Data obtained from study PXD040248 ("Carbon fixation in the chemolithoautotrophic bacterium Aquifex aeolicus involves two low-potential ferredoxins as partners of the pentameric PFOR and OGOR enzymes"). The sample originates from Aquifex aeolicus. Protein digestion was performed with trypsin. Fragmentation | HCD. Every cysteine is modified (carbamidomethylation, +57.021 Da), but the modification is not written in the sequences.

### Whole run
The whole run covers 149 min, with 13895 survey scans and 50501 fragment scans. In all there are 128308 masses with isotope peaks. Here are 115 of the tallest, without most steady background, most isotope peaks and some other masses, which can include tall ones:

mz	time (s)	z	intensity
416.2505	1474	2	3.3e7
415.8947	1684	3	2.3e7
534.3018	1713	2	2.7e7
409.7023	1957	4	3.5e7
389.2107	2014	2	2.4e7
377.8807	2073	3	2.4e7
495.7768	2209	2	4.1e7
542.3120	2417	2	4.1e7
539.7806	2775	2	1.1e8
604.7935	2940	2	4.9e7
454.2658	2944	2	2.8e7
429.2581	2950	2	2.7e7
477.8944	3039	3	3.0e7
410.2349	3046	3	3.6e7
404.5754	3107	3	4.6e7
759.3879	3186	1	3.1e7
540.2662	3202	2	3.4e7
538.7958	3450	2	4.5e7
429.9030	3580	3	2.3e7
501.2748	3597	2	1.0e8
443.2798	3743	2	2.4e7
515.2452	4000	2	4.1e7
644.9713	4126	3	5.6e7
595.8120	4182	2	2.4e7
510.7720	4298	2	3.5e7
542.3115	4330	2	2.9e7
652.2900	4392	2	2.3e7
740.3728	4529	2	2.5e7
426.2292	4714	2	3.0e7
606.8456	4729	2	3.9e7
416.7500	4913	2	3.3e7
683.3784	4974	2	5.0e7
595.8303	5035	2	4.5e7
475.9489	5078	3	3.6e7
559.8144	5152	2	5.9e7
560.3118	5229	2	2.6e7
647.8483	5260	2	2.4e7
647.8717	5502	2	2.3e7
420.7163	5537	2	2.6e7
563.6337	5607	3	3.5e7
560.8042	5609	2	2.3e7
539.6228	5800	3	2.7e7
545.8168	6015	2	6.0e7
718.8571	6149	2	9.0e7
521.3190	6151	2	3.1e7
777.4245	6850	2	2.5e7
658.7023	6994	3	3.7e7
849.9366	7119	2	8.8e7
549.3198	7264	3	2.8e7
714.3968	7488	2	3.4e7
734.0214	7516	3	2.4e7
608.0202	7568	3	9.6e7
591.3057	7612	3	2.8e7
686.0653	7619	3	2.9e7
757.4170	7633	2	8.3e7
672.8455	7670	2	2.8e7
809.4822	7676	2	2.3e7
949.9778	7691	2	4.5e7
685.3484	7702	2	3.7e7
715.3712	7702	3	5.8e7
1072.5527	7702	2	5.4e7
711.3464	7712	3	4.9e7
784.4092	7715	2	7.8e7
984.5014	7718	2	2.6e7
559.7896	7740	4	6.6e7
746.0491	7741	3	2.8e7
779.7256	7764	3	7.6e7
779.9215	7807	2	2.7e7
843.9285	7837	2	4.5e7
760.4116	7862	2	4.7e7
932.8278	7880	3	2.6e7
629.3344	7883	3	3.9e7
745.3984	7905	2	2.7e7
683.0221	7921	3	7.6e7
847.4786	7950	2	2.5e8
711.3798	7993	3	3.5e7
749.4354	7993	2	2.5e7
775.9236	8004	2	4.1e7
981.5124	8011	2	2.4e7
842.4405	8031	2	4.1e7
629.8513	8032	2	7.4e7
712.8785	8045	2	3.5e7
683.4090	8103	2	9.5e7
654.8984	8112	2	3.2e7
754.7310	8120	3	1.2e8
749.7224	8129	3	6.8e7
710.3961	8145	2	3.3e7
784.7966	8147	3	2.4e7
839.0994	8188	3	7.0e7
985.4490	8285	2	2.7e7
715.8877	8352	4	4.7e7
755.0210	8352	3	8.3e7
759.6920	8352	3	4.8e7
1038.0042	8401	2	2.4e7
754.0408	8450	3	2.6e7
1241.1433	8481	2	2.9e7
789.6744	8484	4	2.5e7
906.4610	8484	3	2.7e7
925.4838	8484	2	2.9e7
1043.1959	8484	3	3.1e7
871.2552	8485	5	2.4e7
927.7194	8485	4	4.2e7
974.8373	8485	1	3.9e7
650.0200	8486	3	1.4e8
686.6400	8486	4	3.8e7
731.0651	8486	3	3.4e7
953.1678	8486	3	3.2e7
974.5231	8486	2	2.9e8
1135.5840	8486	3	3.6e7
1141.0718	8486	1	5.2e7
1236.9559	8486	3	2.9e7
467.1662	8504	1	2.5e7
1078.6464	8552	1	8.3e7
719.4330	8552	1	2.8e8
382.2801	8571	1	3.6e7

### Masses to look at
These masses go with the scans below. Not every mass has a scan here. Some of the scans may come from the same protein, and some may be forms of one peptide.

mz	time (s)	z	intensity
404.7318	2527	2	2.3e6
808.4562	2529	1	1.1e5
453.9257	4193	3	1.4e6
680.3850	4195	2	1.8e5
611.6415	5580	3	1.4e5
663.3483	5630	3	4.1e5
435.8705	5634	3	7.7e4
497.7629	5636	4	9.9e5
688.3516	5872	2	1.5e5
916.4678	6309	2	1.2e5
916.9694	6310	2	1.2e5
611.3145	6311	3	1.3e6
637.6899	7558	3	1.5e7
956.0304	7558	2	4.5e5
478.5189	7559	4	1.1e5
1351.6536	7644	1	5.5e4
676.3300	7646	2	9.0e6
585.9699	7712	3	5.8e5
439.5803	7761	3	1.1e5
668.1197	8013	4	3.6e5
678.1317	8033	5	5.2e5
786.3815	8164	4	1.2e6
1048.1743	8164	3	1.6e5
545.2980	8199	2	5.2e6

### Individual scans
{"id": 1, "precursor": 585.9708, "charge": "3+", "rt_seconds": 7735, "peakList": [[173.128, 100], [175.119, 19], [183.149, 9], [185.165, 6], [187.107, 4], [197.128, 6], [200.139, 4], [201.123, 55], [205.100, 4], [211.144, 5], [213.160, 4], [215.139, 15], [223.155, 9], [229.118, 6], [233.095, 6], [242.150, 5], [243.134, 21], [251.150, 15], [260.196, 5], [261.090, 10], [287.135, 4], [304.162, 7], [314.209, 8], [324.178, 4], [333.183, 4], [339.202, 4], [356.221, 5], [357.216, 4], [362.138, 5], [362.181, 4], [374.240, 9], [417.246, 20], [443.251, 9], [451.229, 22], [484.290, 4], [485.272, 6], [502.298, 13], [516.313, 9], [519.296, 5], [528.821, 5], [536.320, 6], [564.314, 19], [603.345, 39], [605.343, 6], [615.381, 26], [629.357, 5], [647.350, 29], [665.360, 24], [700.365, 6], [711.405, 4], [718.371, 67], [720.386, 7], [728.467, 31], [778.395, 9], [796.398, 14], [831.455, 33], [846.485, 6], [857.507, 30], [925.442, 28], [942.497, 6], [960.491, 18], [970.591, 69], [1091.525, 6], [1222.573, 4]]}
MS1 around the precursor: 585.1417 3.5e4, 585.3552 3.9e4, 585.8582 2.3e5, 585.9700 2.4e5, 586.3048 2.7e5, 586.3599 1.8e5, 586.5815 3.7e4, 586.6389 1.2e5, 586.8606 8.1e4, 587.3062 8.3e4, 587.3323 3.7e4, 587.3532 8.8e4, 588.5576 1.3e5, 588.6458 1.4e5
Peaks accounted for: 718.371 is y6, 201.123 is internal ID-28, 603.345 is y5, 831.455 is y7, 647.350 is b6-18, 925.442 is b8, 665.360 is b6, 451.229 is b4, 243.134 is internal IE, 417.246 is y3, 564.314 is b5, 175.119 is y1, 960.491 is y8, 251.150 is b2, 215.139 is internal IT, 796.398 is b7, 261.090 is internal ME, 223.155 is a2, 516.313 is y4, 778.395 is b7-18, 304.162 is y2, 229.118 is internal ID, 233.095 is internal TM, 700.365 is y6-18, 942.497 is y8-18, 536.320 is a5, 185.165 is internal VI-28, 197.128 is internal IT-18, 362.138 is internal TME, 362.181 is b3-18, 213.160 is internal VI, 324.178 is b6-18^2+, 333.183 is b6^2+, 205.100 is internal TM-28, 187.107 is internal SV, 1222.573 is b11-18, 287.135 is y2-17
Best hit: HIEAITMEIDSVIER (prob. 0.99)

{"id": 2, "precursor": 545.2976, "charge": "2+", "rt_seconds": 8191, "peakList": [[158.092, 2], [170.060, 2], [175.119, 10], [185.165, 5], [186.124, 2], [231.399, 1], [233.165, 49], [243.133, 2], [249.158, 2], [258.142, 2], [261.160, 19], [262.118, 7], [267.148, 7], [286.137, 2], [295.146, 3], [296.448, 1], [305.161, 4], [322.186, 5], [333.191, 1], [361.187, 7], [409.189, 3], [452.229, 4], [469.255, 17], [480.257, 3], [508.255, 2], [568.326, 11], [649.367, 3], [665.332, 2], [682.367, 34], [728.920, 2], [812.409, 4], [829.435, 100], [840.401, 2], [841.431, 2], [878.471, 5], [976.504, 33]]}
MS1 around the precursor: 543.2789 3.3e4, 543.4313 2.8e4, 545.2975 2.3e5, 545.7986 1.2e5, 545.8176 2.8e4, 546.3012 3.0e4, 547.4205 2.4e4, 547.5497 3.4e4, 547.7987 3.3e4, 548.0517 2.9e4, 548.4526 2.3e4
Peaks accounted for: 829.435 is y6, 233.165 is a2, 682.367 is y5, 976.504 is y7, 261.160 is b2, 469.255 is y3, 568.326 is y4, 175.119 is y1, 267.148 is internal FF-28, 361.187 is internal FNV, 262.118 is internal FN, 322.186 is y2, 812.409 is y6-17, 452.229 is y3-17, 305.161 is y2-17, 295.146 is internal FF, 409.189 is internal FFN, 508.255 is internal FFNV, 158.092 is y1-17
Best hit: IFFNVFFR (prob. 0.99)

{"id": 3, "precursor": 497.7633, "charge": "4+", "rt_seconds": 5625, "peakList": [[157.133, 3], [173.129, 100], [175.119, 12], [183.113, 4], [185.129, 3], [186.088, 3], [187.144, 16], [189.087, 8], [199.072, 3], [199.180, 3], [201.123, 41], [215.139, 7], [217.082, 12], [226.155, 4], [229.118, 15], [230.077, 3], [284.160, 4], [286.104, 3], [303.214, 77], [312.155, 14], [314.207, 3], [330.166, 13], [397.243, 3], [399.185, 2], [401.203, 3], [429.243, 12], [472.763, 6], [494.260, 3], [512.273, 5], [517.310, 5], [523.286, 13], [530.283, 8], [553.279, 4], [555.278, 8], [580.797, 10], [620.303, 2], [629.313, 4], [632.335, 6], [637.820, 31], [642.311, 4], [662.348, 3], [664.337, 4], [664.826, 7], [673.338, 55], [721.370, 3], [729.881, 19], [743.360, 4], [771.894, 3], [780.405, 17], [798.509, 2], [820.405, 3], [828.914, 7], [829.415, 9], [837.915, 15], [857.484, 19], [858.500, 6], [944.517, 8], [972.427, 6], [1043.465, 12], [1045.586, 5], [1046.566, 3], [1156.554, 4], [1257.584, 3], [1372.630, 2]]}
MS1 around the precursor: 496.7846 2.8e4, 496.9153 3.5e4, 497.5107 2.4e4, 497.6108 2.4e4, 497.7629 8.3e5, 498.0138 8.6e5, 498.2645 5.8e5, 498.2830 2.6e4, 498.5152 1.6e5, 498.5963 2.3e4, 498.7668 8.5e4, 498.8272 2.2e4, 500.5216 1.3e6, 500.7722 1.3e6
Peaks accounted for: 173.129 is a2, 303.214 is y2, 673.338 is y12^2+, 201.123 is b2, 637.820 is y11^2+, 857.484 is y7, 729.881 is y13^2+, 780.405 is y14^2+, 187.144 is internal TL-28, 837.915 is y15^2+, 229.118 is internal ID, 312.155 is internal IDT-18, 330.166 is internal IDT, 523.286 is y9^2+, 217.082 is internal DT, 175.119 is y1, 580.797 is y10^2+, 829.415 is y15-18^2+ 13C, 189.087 is internal TS, 944.517 is y8, 555.278 is internal PKDVD, 530.283 is b5, 664.826 is y12-17^2+, 215.139 is internal TL, 828.914 is y15-18^2+, 472.763 is y8^2+, 632.335 is y5, 517.310 is y4, 512.273 is b5-18, 629.313 is y11-17^2+, 183.113 is b2-18, 664.337 is y12-18^2+, 226.155 is internal PK, 771.894 is y14-17^2+, 157.133 is internal LA-28, 401.203 is internal DTLA, 230.077 is internal ND, 721.370 is y13-17^2+, 186.088 is internal AN, 314.207 is b3, 185.129 is internal LA, 199.072 is internal DT-18
Best hit: SLIDTLANDTSPKDVDKR (prob. 0.99)

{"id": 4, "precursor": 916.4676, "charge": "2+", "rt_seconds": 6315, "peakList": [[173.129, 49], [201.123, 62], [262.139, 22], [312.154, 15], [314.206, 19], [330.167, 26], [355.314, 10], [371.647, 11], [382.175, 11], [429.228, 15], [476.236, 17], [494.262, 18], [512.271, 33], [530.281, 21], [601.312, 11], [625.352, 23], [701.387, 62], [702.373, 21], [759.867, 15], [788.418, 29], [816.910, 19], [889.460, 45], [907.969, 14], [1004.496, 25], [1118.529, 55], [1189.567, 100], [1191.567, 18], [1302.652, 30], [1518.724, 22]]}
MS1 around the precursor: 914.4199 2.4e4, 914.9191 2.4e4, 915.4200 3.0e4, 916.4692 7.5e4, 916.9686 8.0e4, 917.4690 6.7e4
Compared with scan 3, the neutral mass is about 156.10 Da lighter. Shared peaks include scan 3's b2, b3 and b5. Moved by the same mass, divided by the ion's charge: scan 3's y5 to 476.236 (y4 here), y7 to 701.387 (y6 here), y8 to 788.418 (y7 here), y15^2+ to 759.867 (y14^2+ here).
Peaks accounted for: 1189.567 is y11, 701.387 is y6, 201.123 is b2, 1118.529 is y10, 173.129 is a2, 889.460 is y8, 512.271 is b5-18, 1302.652 is y12, 788.418 is y7, 330.167 is internal IDT, 1004.496 is y9, 625.352 is b6-18, 1518.724 is y14, 262.139 is y2, 530.281 is b5, 314.206 is b3, 476.236 is y4, 312.154 is internal IDT-18, 759.867 is y14^2+
Best hit: SLIDTLANDTSPKDVDK (prob. 0.99)

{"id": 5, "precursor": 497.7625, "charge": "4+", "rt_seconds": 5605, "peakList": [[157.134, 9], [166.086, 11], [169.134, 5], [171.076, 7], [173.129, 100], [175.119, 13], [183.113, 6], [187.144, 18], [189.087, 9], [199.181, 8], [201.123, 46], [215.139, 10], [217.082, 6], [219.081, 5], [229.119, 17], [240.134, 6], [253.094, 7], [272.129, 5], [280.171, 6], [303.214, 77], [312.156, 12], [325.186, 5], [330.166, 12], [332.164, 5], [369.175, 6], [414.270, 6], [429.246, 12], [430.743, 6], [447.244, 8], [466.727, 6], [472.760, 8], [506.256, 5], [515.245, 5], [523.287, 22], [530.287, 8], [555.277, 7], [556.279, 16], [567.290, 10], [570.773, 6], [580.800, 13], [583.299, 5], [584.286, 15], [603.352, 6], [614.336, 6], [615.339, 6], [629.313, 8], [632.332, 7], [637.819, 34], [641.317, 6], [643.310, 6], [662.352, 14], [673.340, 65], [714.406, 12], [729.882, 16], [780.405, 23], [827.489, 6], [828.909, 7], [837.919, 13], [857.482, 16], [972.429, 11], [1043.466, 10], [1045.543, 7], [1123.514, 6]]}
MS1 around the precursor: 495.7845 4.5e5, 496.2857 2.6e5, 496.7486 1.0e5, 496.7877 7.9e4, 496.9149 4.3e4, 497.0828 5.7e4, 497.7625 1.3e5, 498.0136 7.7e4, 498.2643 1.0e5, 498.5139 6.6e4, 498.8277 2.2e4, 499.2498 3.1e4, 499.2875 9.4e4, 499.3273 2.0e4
Same precursor as scan 3 and at about the same time. Shared peaks include scan 3's y8^2+, y9^2+, y10^2+, y11^2+, y12^2+, y13^2+, y14^2+ and y15^2+.
Peaks accounted for: 173.129 is a2, 303.214 is y2, 673.340 is y12^2+, 201.123 is b2, 637.819 is y11^2+, 780.405 is y14^2+, 523.287 is y9^2+, 187.144 is internal TL-28, 229.119 is internal ID, 729.882 is y13^2+, 857.482 is y7, 580.800 is y10^2+, 175.119 is y1, 837.919 is y15^2+, 714.406 is b7, 330.166 is internal IDT, 429.246 is y7^2+, 312.156 is internal IDT-18, 215.139 is internal TL, 189.087 is internal TS, 629.313 is y11-17^2+, 530.287 is b5, 472.760 is y8^2+, 171.076 is internal TS-18, 828.909 is y15-18^2+, 632.332 is y5, 555.277 is internal PKDVD, 183.113 is b2-18, 217.082 is internal DT
Best hit: SLIDTLANDTSPKDVDKR (prob. 0.99)

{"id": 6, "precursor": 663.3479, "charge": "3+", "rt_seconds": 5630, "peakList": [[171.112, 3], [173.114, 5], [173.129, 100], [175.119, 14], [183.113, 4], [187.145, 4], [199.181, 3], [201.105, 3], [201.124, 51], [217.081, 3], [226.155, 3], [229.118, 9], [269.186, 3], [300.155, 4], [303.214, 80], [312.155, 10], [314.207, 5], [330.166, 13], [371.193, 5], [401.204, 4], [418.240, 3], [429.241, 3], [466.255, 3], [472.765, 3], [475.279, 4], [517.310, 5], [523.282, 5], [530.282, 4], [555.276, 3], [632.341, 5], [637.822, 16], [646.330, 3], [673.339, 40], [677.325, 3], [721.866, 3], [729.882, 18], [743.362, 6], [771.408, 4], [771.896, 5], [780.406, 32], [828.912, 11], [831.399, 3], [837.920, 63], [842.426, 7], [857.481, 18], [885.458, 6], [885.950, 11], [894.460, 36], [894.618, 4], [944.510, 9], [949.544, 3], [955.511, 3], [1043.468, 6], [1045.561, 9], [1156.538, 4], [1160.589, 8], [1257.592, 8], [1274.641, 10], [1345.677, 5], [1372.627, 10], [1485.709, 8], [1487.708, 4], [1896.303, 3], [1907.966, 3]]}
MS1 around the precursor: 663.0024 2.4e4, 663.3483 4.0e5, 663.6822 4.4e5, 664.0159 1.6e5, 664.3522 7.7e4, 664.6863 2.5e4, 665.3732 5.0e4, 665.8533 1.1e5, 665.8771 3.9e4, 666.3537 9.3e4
The same neutral mass as scan 5, at another charge and at about the same time. Recurring here: that scan's y7, y8^2+, y9^2+, y11^2+, y12^2+, y13^2+, y14^2+ and y15^2+.
Peaks accounted for: 173.129 is a2, 303.214 is y2, 837.920 is y15^2+, 201.124 is b2, 673.339 is y12^2+, 894.460 is y16^2+, 780.406 is y14^2+, 729.882 is y13^2+, 857.481 is y7, 637.822 is y11^2+, 175.119 is y1, 330.166 is internal IDT, 828.912 is y15-18^2+, 885.950 is y16-17^2+, 312.155 is internal IDT-18, 1274.641 is y11, 229.118 is internal ID, 1045.561 is y9, 944.510 is y8, 1257.592 is y11-17, 1160.589 is y10, 885.458 is y16-18^2+, 1345.677 is y12, 771.896 is y14-17^2+, 523.282 is y9^2+, 517.310 is y4, 314.207 is b3, 632.341 is y5, 530.282 is b5, 401.204 is internal DTLA, 771.408 is y14-18^2+, 183.113 is b2-18, 429.241 is b4, 472.765 is y8^2+, 217.081 is internal DT, 226.155 is internal PK, 555.276 is internal PKDVD, 418.240 is y3
Best hit: SLIDTLANDTSPKDVDKR (prob. 0.99)

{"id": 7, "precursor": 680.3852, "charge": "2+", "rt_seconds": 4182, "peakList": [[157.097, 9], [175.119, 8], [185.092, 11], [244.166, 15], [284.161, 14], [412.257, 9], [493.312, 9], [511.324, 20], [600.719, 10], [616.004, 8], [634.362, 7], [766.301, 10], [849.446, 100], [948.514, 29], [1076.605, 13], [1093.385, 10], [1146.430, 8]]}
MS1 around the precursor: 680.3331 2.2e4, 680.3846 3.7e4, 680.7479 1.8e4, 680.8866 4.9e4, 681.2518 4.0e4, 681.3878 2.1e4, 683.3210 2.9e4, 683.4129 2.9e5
Peaks accounted for: 849.446 is y7, 948.514 is y8, 511.324 is b5, 284.161 is b3, 1076.605 is y9, 185.092 is b2, 493.312 is b5-18, 157.097 is a2, 412.257 is b4, 175.119 is y1
Best hit: SPVKVPAEYTLR (prob. 0.90)

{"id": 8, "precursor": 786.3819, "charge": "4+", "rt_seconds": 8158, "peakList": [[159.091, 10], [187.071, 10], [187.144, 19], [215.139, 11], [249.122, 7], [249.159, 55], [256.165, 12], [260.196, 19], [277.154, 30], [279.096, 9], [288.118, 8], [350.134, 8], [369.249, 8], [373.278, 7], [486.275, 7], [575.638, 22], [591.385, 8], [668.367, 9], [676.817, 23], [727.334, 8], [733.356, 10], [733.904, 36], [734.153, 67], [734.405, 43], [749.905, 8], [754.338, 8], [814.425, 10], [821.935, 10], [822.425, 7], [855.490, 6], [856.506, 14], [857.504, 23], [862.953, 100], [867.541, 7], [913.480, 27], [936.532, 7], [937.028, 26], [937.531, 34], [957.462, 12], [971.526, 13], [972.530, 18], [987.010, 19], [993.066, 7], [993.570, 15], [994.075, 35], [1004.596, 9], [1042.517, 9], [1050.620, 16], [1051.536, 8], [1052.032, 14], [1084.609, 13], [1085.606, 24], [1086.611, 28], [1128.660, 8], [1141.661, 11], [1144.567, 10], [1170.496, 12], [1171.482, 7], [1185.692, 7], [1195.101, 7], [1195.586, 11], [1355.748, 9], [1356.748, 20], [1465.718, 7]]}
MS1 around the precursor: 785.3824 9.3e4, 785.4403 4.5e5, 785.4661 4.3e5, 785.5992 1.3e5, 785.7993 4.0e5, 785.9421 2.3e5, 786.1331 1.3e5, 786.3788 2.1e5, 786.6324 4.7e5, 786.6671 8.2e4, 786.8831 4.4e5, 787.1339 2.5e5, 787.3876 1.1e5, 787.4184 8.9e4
Peaks accounted for: 862.953 is y14^2+, 249.159 is a2, 277.154 is b2, 913.480 is y15^2+, 575.638 is y14^3+, 187.144 is y3^2+, 260.196 is y2, 987.010 is y16^2+, 1052.032 is y17^2+ 13C, 1170.496 is b10, 1141.661 is y9, 814.425 is y13^2+, 1144.567 is y19^2+, 1004.596 is y8, 1042.517 is y17-18^2+, 1051.536 is y17^2+, 749.905 is y12^2+, 350.134 is internal YDA, 754.338 is b6, 591.385 is y5, 288.118 is internal TGE, 1195.101 is y20^2+, 867.541 is y7, 373.278 is y3
Best hit: YLYDAQTGEEFTPEDLEHHYIFAIIK (prob. 0.99)

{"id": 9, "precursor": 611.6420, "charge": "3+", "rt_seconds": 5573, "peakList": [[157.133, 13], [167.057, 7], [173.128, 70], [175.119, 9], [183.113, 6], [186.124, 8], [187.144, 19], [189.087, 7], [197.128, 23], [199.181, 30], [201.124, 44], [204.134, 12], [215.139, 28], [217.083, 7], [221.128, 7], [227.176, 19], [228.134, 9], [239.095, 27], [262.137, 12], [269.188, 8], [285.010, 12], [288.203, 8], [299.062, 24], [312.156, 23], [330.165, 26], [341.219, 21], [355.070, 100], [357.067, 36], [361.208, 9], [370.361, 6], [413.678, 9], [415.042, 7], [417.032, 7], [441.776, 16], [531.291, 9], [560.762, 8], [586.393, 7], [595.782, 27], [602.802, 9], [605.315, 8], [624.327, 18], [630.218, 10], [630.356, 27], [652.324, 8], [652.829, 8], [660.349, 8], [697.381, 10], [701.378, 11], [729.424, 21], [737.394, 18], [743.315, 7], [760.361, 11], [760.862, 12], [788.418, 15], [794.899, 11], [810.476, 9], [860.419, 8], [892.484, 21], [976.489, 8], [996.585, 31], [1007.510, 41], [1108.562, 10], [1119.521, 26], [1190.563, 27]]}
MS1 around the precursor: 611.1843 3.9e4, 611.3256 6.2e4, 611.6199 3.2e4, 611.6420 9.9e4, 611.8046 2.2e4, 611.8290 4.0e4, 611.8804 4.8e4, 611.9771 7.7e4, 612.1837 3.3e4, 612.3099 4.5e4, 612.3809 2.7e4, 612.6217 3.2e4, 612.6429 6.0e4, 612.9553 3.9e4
Relative to scan 4, the neutral mass is about 0.98 Da heavier. The peaks in common include scan 4's b2, y2, y6 and y7. Moved by the same mass, divided by the ion's charge: that scan's y10 to 1119.521, y11 to 1190.563, y14^2+ to 760.361.
Peaks accounted for: 173.128 is a2, 201.124 is b2, 1190.563 is y11, 595.782 is y11^2+, 1119.521 is y10, 330.165 is internal IDT, 312.156 is internal IDT-18, 788.418 is y7, 760.862 is y14^2+ 13C, 262.137 is y2, 701.378 is y6, 760.361 is y14^2+, 361.208 is y3, 652.829 is y12^2+ 13C, 652.324 is y12^2+, 183.113 is b2-18
Best hit: SLIDTLAN(deam)DTSPKDVDK (prob. 0.95)

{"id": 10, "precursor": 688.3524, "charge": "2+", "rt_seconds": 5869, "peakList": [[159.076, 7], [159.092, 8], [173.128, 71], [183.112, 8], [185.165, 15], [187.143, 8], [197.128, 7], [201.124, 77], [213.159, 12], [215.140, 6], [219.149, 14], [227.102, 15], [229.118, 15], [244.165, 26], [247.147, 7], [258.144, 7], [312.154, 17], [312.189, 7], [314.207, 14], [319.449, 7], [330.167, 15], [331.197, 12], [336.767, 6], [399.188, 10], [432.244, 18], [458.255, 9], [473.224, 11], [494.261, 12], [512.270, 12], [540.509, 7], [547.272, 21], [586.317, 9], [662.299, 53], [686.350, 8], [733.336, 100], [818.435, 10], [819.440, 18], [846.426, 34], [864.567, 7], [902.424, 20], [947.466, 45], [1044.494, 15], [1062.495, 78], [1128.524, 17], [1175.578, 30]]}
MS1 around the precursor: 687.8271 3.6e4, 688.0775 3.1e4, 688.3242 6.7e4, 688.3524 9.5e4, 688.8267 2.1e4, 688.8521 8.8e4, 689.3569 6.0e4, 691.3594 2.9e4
Against scan 9, the neutral mass is about 457.21 Da lighter. The peaks in common include scan 9's b2. Shifted by that mass: that scan's y6 to 244.165 (y2 here), y7 to 331.197 (y3 here), y10 to 662.299 (y6 here), y11 to 733.336 (y7 here).
Peaks accounted for: 733.336 is y7, 1062.495 is y10, 201.124 is b2, 173.128 is a2, 662.299 is y6, 947.466 is y9, 846.426 is y8, 1175.578 is y11, 244.165 is y2, 547.272 is y5, 432.244 is y4, 312.154 is internal IDT-18, 229.118 is internal ID, 330.167 is internal IDT, 314.207 is b3, 331.197 is y3, 512.270 is b5-18, 187.143 is internal TL-28, 183.112 is b2-18, 197.128 is internal TL-18, 215.140 is internal TL
Best hit: SLIDTLAN(deam)DTSPK (prob. 0.99)

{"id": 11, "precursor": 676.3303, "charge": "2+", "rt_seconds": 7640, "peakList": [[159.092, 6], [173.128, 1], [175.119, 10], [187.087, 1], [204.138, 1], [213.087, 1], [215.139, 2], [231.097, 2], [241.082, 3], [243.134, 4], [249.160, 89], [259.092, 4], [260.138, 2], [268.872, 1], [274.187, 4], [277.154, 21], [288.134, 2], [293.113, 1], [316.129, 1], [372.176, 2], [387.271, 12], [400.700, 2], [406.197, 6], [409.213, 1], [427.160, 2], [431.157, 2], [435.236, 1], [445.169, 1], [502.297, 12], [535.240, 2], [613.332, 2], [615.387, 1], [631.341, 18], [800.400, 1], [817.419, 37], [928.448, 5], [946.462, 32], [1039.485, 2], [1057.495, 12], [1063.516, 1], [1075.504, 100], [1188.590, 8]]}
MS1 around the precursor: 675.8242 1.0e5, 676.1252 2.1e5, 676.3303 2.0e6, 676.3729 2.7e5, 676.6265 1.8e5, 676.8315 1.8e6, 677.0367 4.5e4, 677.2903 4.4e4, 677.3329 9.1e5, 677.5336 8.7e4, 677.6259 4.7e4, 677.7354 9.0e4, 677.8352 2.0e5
Peaks accounted for: 1075.504 is y8, 249.160 is a2, 817.419 is y6, 946.462 is y7, 277.154 is b2, 631.341 is y5, 1057.495 is y8-18, 502.297 is y4, 387.271 is y3, 175.119 is y1, 1188.590 is y9, 159.092 is W immonium, 406.197 is b3, 928.448 is y7-18, 259.092 is internal EE, 243.134 is internal IE, 274.187 is y2, 241.082 is internal EE-18, 215.139 is internal IE-28, 535.240 is b4, 427.160 is internal EEW-18, 400.700 is y6-17^2+, 288.134 is internal EW-28, 613.332 is y5-18, 372.176 is internal IEE, 431.157 is internal WED, 231.097 is internal EE-28, 445.169 is internal EEW, 316.129 is internal EW, 409.213 is y6^2+, 800.400 is y6-17
Best hit: YIEEWEDLVR (prob. 0.99)

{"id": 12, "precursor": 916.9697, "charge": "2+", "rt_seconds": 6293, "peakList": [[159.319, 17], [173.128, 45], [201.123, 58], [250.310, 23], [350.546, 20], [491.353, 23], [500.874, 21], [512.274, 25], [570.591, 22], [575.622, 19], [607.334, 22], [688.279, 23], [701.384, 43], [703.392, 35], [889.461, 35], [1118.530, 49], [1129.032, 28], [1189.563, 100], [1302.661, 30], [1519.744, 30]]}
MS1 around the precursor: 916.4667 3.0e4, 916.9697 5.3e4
Peaks accounted for: 1189.563 is y11, 201.123 is b2, 1118.530 is y10, 173.128 is a2, 701.384 is y6, 889.461 is y8, 1302.661 is y12, 512.274 is b5-18
Best hit: SLIDTLANDTSPKDVDK picked at isotope +1 (prob. 0.90)

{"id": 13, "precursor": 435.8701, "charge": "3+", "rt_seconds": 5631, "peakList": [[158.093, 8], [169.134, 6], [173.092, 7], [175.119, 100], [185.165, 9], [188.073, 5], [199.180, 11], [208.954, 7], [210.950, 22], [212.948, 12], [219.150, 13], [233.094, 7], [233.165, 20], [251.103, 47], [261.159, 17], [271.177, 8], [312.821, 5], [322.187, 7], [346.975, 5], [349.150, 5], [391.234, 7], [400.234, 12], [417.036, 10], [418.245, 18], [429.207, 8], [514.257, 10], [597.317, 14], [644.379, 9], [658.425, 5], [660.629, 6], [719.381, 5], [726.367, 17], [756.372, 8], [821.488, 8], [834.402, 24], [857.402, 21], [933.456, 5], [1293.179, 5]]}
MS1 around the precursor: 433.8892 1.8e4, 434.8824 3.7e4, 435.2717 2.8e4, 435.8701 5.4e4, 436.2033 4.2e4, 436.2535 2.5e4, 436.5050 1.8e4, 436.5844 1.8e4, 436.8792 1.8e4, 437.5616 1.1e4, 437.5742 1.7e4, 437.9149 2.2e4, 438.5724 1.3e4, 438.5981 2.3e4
Peaks accounted for: 175.119 is y1, 251.103 is a2, 857.402 is y6, 726.367 is y5, 597.317 is y4, 514.257 is y8^2+, 158.093 is y1-17, 429.207 is y6^2+
Best hit: DYGLMEMYKR (prob. 0.99)

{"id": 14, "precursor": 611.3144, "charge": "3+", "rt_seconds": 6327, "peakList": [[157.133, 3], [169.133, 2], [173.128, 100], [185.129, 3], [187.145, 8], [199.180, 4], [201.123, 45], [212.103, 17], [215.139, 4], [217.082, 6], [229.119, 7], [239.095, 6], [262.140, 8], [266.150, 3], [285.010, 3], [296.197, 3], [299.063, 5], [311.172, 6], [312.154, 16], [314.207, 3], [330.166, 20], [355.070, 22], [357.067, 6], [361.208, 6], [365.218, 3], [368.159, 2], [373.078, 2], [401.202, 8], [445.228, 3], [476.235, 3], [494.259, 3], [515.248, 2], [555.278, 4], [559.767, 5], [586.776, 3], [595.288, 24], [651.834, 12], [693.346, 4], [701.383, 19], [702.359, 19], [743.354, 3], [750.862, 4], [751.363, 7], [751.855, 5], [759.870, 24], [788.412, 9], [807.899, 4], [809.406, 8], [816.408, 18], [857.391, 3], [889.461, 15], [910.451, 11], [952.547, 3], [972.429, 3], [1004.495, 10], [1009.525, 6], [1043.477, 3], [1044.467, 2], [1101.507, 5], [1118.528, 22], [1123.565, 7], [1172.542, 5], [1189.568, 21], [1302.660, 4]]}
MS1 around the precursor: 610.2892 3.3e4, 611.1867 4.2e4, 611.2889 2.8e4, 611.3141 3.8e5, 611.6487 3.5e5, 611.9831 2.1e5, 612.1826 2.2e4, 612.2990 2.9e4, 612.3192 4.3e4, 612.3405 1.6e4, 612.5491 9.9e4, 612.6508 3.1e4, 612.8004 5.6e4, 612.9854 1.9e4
The same neutral mass as scan 4, at another charge and at about the same time. Recurring here: that scan's y6, y7, y8, y9, y10, y11, y12 and y14^2+.
Peaks accounted for: 173.128 is a2, 201.123 is b2, 595.288 is y11^2+, 759.870 is y14^2+, 1118.528 is y10, 1189.568 is y11, 330.166 is internal IDT, 702.359 is y13^2+, 701.383 is y6, 816.408 is y15^2+, 312.154 is internal IDT-18, 889.461 is y8, 651.834 is y12^2+, 1004.495 is y9, 788.412 is y7, 401.202 is internal DTLA, 262.140 is y2, 187.145 is internal TL-28, 229.119 is internal ID, 751.363 is y14-18^2+ 13C, 361.208 is y3, 217.082 is internal DT, 1101.507 is y10-17, 559.767 is y10^2+, 1172.542 is y11-17, 215.139 is internal TL, 807.899 is y15-17^2+, 555.278 is internal PKDVD, 750.862 is y14-18^2+, 1302.660 is y12, 693.346 is y13-18^2+, 586.776 is y11-17^2+, 314.207 is b3, 185.129 is internal LA, 476.235 is y4, 296.197 is b3-18, 157.133 is internal LA-28
Best hit: SLIDTLANDTSPKDVDK (prob. 0.99)

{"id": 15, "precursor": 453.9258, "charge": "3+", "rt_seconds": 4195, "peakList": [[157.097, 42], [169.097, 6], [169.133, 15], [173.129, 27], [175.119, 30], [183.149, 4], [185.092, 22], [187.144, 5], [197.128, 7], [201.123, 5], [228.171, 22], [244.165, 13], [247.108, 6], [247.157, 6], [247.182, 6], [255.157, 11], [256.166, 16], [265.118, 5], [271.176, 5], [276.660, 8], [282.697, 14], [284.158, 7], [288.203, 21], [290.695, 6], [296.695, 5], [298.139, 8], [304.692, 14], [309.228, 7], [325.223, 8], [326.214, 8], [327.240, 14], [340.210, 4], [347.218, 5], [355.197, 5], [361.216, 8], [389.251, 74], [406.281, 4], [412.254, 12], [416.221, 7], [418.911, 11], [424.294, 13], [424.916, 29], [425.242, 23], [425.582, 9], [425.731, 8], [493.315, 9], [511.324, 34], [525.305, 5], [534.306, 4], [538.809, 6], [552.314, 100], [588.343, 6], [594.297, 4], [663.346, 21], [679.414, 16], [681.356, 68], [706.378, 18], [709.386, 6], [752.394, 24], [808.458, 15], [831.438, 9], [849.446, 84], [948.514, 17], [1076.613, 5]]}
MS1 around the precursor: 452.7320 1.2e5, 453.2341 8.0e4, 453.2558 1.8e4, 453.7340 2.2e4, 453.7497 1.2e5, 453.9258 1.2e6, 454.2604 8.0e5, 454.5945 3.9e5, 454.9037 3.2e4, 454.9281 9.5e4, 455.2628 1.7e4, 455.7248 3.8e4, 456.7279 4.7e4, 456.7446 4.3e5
Same neutral mass as scan 7, at another charge and at about the same time. The peaks in common include that scan's b2, b3, b4, b5, y1, y7, y8 and y9.
Peaks accounted for: 552.314 is y4, 849.446 is y7, 389.251 is y3, 681.356 is y5, 157.097 is a2, 511.324 is b5, 175.119 is y1, 424.916 is y11^3+, 752.394 is y6, 185.092 is b2, 228.171 is internal VK, 663.346 is y5-18, 288.203 is y2, 948.514 is y8, 256.166 is b5^2+, 679.414 is b7, 808.458 is b8, 169.133 is internal PV-28, 327.240 is internal VKV, 304.692 is b6^2+, 424.294 is internal PVKV, 412.254 is b4, 831.438 is y7-18, 493.315 is b5-18, 298.139 is internal PAE, 325.223 is internal PVK, 276.660 is y4^2+, 284.158 is b3, 416.221 is y7-18^2+, 197.128 is internal PV, 247.108 is internal YT-18, 247.157 is b5-18^2+, 538.809 is y9^2+, 169.097 is internal PA, 588.343 is y10^2+, 265.118 is internal YT, 271.176 is y2-17, 1076.613 is y9, 340.210 is b7^2+, 534.306 is y4-18
Best hit: SPVKVPAEYTLR (prob. 0.99)

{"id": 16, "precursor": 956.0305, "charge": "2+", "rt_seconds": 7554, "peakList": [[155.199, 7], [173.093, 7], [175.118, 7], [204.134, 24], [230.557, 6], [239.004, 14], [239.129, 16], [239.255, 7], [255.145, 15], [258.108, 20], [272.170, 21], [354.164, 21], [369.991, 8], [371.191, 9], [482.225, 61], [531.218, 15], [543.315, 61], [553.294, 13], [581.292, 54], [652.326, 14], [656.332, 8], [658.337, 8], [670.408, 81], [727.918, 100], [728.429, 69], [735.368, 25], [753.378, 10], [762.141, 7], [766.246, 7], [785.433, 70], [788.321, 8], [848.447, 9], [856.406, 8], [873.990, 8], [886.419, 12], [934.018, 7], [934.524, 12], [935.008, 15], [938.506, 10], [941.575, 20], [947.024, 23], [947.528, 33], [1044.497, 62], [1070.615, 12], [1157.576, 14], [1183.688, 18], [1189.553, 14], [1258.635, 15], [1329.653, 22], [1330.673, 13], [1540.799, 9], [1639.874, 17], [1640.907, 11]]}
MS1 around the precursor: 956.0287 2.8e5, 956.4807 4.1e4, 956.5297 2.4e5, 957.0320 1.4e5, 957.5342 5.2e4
Peaks accounted for: 727.918 is y13^2+, 670.408 is y12^2+, 785.433 is y14^2+, 543.315 is y5, 947.528 is p-17^2+, 947.024 is p-18^2+, 272.170 is y2, 941.575 is y9, 1183.688 is y11, 1639.874 is b15, 255.145 is y2-17, 1070.615 is y10, 1540.799 is b14, 173.093 is internal TA, 175.118 is y1
Best hit: LLDDDRIEVLSVTAVPR (prob. 0.99)

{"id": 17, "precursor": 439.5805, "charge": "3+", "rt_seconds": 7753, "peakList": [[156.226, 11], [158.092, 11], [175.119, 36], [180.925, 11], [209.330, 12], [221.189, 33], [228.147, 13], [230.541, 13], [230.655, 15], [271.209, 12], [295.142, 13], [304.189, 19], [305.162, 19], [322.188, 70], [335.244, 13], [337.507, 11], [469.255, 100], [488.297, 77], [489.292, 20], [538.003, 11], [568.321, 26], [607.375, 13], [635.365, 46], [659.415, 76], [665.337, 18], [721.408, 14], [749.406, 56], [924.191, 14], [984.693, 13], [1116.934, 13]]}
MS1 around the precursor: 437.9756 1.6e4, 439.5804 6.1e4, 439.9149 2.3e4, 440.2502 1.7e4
Against scan 2, this peptide measures about 227.14 Da heavier. Recurring here: that scan's y1, y2, y3 and y4. Shifted by that mass: scan 2's b2 to 488.297 (b4 here).
Peaks accounted for: 469.255 is y3, 488.297 is b4, 322.188 is y2, 749.406 is b6, 635.365 is b5, 175.119 is y1, 568.321 is y4, 305.162 is y2-17, 665.337 is y5-17, 721.408 is a6, 228.147 is b2, 607.375 is a5, 295.142 is internal FF, 158.092 is y1-17
Best hit: ARIFFNVFFR (prob. 0.99)

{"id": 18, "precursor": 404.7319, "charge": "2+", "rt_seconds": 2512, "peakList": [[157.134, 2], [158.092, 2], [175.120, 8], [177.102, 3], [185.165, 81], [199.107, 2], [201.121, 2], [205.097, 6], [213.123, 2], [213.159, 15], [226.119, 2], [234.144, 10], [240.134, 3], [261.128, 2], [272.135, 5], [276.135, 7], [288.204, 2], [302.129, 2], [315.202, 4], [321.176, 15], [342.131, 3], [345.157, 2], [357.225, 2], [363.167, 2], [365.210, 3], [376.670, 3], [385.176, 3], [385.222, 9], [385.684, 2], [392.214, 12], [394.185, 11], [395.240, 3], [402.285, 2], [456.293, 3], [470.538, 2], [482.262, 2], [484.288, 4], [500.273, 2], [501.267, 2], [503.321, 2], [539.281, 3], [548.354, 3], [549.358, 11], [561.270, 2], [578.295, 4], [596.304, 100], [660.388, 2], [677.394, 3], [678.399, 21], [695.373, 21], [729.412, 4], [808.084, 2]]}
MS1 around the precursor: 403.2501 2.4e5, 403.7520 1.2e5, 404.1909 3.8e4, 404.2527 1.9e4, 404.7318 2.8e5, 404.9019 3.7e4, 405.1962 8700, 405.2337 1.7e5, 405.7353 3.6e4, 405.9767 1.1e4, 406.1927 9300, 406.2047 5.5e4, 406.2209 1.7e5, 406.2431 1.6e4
Peaks accounted for: 596.304 is y6, 185.165 is a2, 695.373 is y7, 321.176 is y3, 213.159 is b2, 392.214 is y4, 234.144 is y2, 276.135 is internal GFA, 205.097 is internal GF, 578.295 is y6-18, 177.102 is internal GF-28, 539.281 is y5, 363.167 is internal GFAS
Best hit: LVGFASSK (prob. 0.99)

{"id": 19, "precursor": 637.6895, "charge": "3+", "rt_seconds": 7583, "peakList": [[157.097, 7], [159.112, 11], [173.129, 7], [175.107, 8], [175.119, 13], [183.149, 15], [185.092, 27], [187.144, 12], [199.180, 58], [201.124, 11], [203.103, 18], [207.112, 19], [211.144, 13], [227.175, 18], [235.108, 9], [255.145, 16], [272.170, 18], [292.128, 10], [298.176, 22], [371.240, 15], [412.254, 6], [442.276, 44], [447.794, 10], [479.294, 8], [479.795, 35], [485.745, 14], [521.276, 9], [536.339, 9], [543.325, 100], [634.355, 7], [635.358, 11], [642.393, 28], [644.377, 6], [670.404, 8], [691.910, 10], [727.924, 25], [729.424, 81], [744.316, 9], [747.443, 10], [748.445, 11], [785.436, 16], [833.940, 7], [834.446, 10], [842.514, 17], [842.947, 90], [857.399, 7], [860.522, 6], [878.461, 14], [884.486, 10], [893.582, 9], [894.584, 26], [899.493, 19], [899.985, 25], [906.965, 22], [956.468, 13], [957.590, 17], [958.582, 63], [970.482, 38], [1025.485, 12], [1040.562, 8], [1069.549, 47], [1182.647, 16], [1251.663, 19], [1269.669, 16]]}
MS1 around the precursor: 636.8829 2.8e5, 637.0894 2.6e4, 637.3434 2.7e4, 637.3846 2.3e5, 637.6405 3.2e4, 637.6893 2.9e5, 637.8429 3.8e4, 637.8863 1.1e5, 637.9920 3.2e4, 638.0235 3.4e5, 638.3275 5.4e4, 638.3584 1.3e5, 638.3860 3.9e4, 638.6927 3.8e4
Same neutral mass as scan 16, in a different charge state and at about the same time. The peaks in common include scan 16's y1, y2, y5, y12^2+, y13^2+ and y14^2+.
Peaks accounted for: 543.325 is y5, 842.947 is y15^2+, 729.424 is y7, 199.180 is a2, 1069.549 is b9, 442.276 is y4, 970.482 is b8, 642.393 is y6, 727.924 is y13^2+, 899.493 is y16^2+, 1251.663 is b11-18, 227.175 is b2, 272.170 is y2, 842.514 is y8, 1269.669 is b11, 255.145 is y2-17, 1182.647 is b10, 785.436 is y14^2+, 371.240 is y3, 485.745 is b8^2+, 175.119 is y1, 201.124 is internal LS, 834.446 is y15-18^2+ 13C, 670.404 is y12^2+, 173.129 is internal LS-28, 833.940 is y15-18^2+
Best hit: LLDDDRIEVLSVTAVPR (prob. 0.99)

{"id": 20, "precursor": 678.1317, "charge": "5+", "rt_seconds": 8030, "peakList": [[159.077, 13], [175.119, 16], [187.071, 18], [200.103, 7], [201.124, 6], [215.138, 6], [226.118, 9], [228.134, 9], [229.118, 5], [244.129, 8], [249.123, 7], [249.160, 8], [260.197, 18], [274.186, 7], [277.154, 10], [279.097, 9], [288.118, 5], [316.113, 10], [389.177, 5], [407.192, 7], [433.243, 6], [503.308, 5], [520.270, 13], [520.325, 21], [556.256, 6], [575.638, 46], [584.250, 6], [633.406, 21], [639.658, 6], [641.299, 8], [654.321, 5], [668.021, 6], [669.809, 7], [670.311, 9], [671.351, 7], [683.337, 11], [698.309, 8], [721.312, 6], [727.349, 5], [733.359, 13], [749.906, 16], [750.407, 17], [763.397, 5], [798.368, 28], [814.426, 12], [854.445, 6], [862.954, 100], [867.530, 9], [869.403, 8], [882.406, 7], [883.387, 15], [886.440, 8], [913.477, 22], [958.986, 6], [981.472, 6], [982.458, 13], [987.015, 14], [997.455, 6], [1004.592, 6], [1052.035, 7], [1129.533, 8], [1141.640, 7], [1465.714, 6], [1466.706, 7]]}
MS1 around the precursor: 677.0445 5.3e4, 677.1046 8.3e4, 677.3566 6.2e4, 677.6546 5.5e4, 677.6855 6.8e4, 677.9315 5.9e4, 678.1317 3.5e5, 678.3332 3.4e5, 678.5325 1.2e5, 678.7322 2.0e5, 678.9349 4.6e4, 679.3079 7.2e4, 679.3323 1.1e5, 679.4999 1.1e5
Peaks accounted for: 862.954 is y14^2+, 575.638 is y14^3+, 798.368 is b6, 913.477 is y15^2+, 260.197 is y2, 187.071 is internal DA, 750.407 is y12^2+ 13C, 749.906 is y12^2+, 987.015 is y16^2+, 159.077 is internal TG, 814.426 is y13^2+, 683.337 is b5, 277.154 is internal YL, 316.113 is internal GEE, 279.097 is internal YD, 226.118 is b2-18, 867.530 is y7, 244.129 is b2, 869.403 is b7, 249.160 is internal YL-28, 698.309 is b12-18^2+, 200.103 is internal AQ, 407.192 is b3, 249.123 is internal FT, 1004.592 is y8, 854.445 is y14-17^2+, 997.455 is b8, 201.124 is internal DL-28, 721.312 is internal PEDLEH, 229.118 is internal DL, 389.177 is b3-18, 288.118 is internal TGE
Best hit: DKYLYDAQTGEEFTPEDLEHHYIFAIIK picked at isotope +1 (prob. 0.99)

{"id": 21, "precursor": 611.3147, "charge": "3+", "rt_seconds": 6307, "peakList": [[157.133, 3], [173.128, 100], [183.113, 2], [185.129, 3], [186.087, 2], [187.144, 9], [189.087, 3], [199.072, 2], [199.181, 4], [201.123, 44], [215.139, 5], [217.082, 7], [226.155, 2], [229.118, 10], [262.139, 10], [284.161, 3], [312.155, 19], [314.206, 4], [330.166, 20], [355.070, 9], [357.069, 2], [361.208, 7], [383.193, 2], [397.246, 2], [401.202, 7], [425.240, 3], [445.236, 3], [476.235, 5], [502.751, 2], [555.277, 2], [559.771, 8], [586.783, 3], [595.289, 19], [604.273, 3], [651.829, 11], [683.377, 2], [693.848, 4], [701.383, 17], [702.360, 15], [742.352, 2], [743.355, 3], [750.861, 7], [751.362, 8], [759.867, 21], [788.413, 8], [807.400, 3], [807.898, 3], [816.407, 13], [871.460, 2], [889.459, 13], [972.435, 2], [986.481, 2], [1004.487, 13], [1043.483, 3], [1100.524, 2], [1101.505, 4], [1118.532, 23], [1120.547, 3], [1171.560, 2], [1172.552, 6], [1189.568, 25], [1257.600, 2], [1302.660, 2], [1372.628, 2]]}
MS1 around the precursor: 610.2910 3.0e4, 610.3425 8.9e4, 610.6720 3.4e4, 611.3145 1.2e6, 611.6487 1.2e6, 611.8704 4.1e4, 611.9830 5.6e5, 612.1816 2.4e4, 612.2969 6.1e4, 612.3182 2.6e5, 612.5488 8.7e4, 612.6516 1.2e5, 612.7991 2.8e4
The same precursor as scan 14 and at about the same time. Shared peaks include scan 14's y10^2+, y11, y11^2+, y12, y12^2+, y13^2+, y14^2+ and y15^2+.
Peaks accounted for: 173.128 is a2, 201.123 is b2, 1189.568 is y11, 1118.532 is y10, 759.867 is y14^2+, 330.166 is internal IDT, 595.289 is y11^2+, 312.155 is internal IDT-18, 701.383 is y6, 702.360 is y13^2+, 889.459 is y8, 816.407 is y15^2+, 1004.487 is y9, 651.829 is y12^2+, 229.118 is internal ID, 262.139 is y2, 187.144 is internal TL-28, 788.413 is y7, 751.362 is y14-17^2+, 559.771 is y10^2+, 217.082 is internal DT, 401.202 is internal DTLA, 361.208 is y3, 750.861 is y14-18^2+, 1172.552 is y11-17, 215.139 is internal TL, 476.235 is y4, 1101.505 is y10-17, 314.206 is b3, 693.848 is y13-17^2+, 807.898 is y15-17^2+, 189.087 is internal TS, 807.400 is y15-18^2+, 185.129 is internal LA, 157.133 is internal LA-28, 445.236 is y8^2+, 226.155 is internal PK, 1171.560 is y11-18, 1302.660 is y12, 1100.524 is y10-18, 555.277 is internal PKDVD, 199.072 is internal DT-18, 183.113 is b2-18, 186.087 is internal AN, 683.377 is y6-18, 502.751 is y9^2+, 871.460 is y8-18, 986.481 is y9-18
Best hit: SLIDTLANDTSPKDVDK (prob. 0.99)

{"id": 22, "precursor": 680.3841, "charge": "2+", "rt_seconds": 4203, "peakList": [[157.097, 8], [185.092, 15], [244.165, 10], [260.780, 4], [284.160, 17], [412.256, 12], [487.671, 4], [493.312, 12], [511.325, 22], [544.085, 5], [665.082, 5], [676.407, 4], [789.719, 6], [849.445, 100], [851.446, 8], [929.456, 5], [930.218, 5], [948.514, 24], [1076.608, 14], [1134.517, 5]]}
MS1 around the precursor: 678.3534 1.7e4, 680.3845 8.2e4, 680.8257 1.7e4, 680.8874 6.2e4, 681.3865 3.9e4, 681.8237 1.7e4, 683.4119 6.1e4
The same neutral mass as scan 15, in a different charge state and at about the same time. The peaks in common include that scan's b2, b3, b4, b5, y7, y8 and y9.
Peaks accounted for: 849.445 is y7, 948.514 is y8, 511.325 is b5, 284.160 is b3, 185.092 is b2, 1076.608 is y9, 493.312 is b5-18, 412.256 is b4, 157.097 is a2
Best hit: SPVKVPAEYTLR (prob. 0.90)

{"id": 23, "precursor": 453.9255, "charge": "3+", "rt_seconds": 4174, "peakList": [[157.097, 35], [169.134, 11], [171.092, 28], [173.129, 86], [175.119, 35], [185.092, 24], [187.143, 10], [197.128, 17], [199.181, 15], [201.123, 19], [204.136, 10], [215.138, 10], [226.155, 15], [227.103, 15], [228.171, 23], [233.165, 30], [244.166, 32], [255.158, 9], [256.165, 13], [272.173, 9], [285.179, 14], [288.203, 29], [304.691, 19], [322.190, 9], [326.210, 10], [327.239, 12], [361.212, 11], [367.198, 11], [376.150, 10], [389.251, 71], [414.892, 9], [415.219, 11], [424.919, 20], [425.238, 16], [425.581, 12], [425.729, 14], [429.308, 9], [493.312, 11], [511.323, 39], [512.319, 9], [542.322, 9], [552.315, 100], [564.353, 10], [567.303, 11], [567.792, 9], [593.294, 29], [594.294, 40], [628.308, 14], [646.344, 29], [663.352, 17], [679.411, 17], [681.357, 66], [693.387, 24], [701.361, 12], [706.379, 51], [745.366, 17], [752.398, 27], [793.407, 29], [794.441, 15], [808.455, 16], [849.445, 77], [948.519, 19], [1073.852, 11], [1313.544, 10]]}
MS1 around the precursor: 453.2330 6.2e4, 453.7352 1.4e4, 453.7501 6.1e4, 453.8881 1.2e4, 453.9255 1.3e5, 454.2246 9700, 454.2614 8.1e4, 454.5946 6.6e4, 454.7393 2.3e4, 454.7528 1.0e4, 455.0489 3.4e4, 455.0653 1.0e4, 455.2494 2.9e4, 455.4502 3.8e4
The same precursor as scan 15 and at about the same time. Recurring here: that scan's y1, y2, y3, y4, y5, y6, y7 and y8.
Peaks accounted for: 552.315 is y4, 849.445 is y7, 389.251 is y3, 681.357 is y5, 511.323 is b5, 157.097 is a2, 175.119 is y1, 288.203 is y2, 752.398 is y6, 185.092 is b2, 228.171 is internal VK, 948.519 is y8, 304.691 is b6^2+, 679.411 is b7, 663.352 is y5-18, 197.128 is internal PV, 808.455 is b8, 256.165 is b5^2+, 327.239 is internal VKV, 493.312 is b5-18, 169.134 is internal PV-28, 187.143 is internal TL-28, 215.138 is internal TL
Best hit: SPVKVPAEYTLR (prob. 0.99)

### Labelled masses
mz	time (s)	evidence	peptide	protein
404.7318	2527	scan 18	LVGFASSK	rpoB
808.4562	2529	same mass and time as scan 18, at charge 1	LVGFASSK	rpoB
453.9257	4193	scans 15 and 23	SPVKVPAEYTLR	rpoB
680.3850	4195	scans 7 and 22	SPVKVPAEYTLR	rpoB
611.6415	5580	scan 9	SLIDTLAN(deam)DTSPKDVDK	rpoB
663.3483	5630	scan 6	SLIDTLANDTSPKDVDKR	rpoB
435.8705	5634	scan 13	DYGLMEMYKR	rpoB
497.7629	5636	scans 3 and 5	SLIDTLANDTSPKDVDKR	rpoB
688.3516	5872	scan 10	SLIDTLAN(deam)DTSPK	rpoB
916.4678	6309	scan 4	SLIDTLANDTSPKDVDK	rpoB
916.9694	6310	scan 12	SLIDTLANDTSPKDVDK picked at isotope +1	rpoB
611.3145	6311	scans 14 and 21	SLIDTLANDTSPKDVDK	rpoB
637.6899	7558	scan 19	LLDDDRIEVLSVTAVPR	rpoB
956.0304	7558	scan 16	LLDDDRIEVLSVTAVPR	rpoB
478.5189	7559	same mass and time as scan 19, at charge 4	LLDDDRIEVLSVTAVPR	rpoB
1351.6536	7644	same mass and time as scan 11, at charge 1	YIEEWEDLVR	rpoB
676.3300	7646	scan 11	YIEEWEDLVR	rpoB
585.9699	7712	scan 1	HIEAITMEIDSVIER	rpoB
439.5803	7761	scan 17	ARIFFNVFFR	rpoB
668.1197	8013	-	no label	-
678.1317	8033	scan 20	DKYLYDAQTGEEFTPEDLEHHYIFAIIK picked at isotope +1	rpoB
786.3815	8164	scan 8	YLYDAQTGEEFTPEDLEHHYIFAIIK	rpoB
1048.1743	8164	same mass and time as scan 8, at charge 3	YLYDAQTGEEFTPEDLEHHYIFAIIK	rpoB
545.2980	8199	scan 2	IFFNVFFR	rpoB

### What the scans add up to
- Scans 1, 2, 3, 4, 5, 6, 7, 8, 9, 10, 11, 12, 13, 14, 15, 16, 17, 18, 19, 20, 21, 22 and 23: 13 peptides of DNA-directed RNA polymerase subunit beta (rpoB, O67762). These scans cover residues 266-293, 298-305, 314-340, 351-390 and 393-417 of its 1468 residues.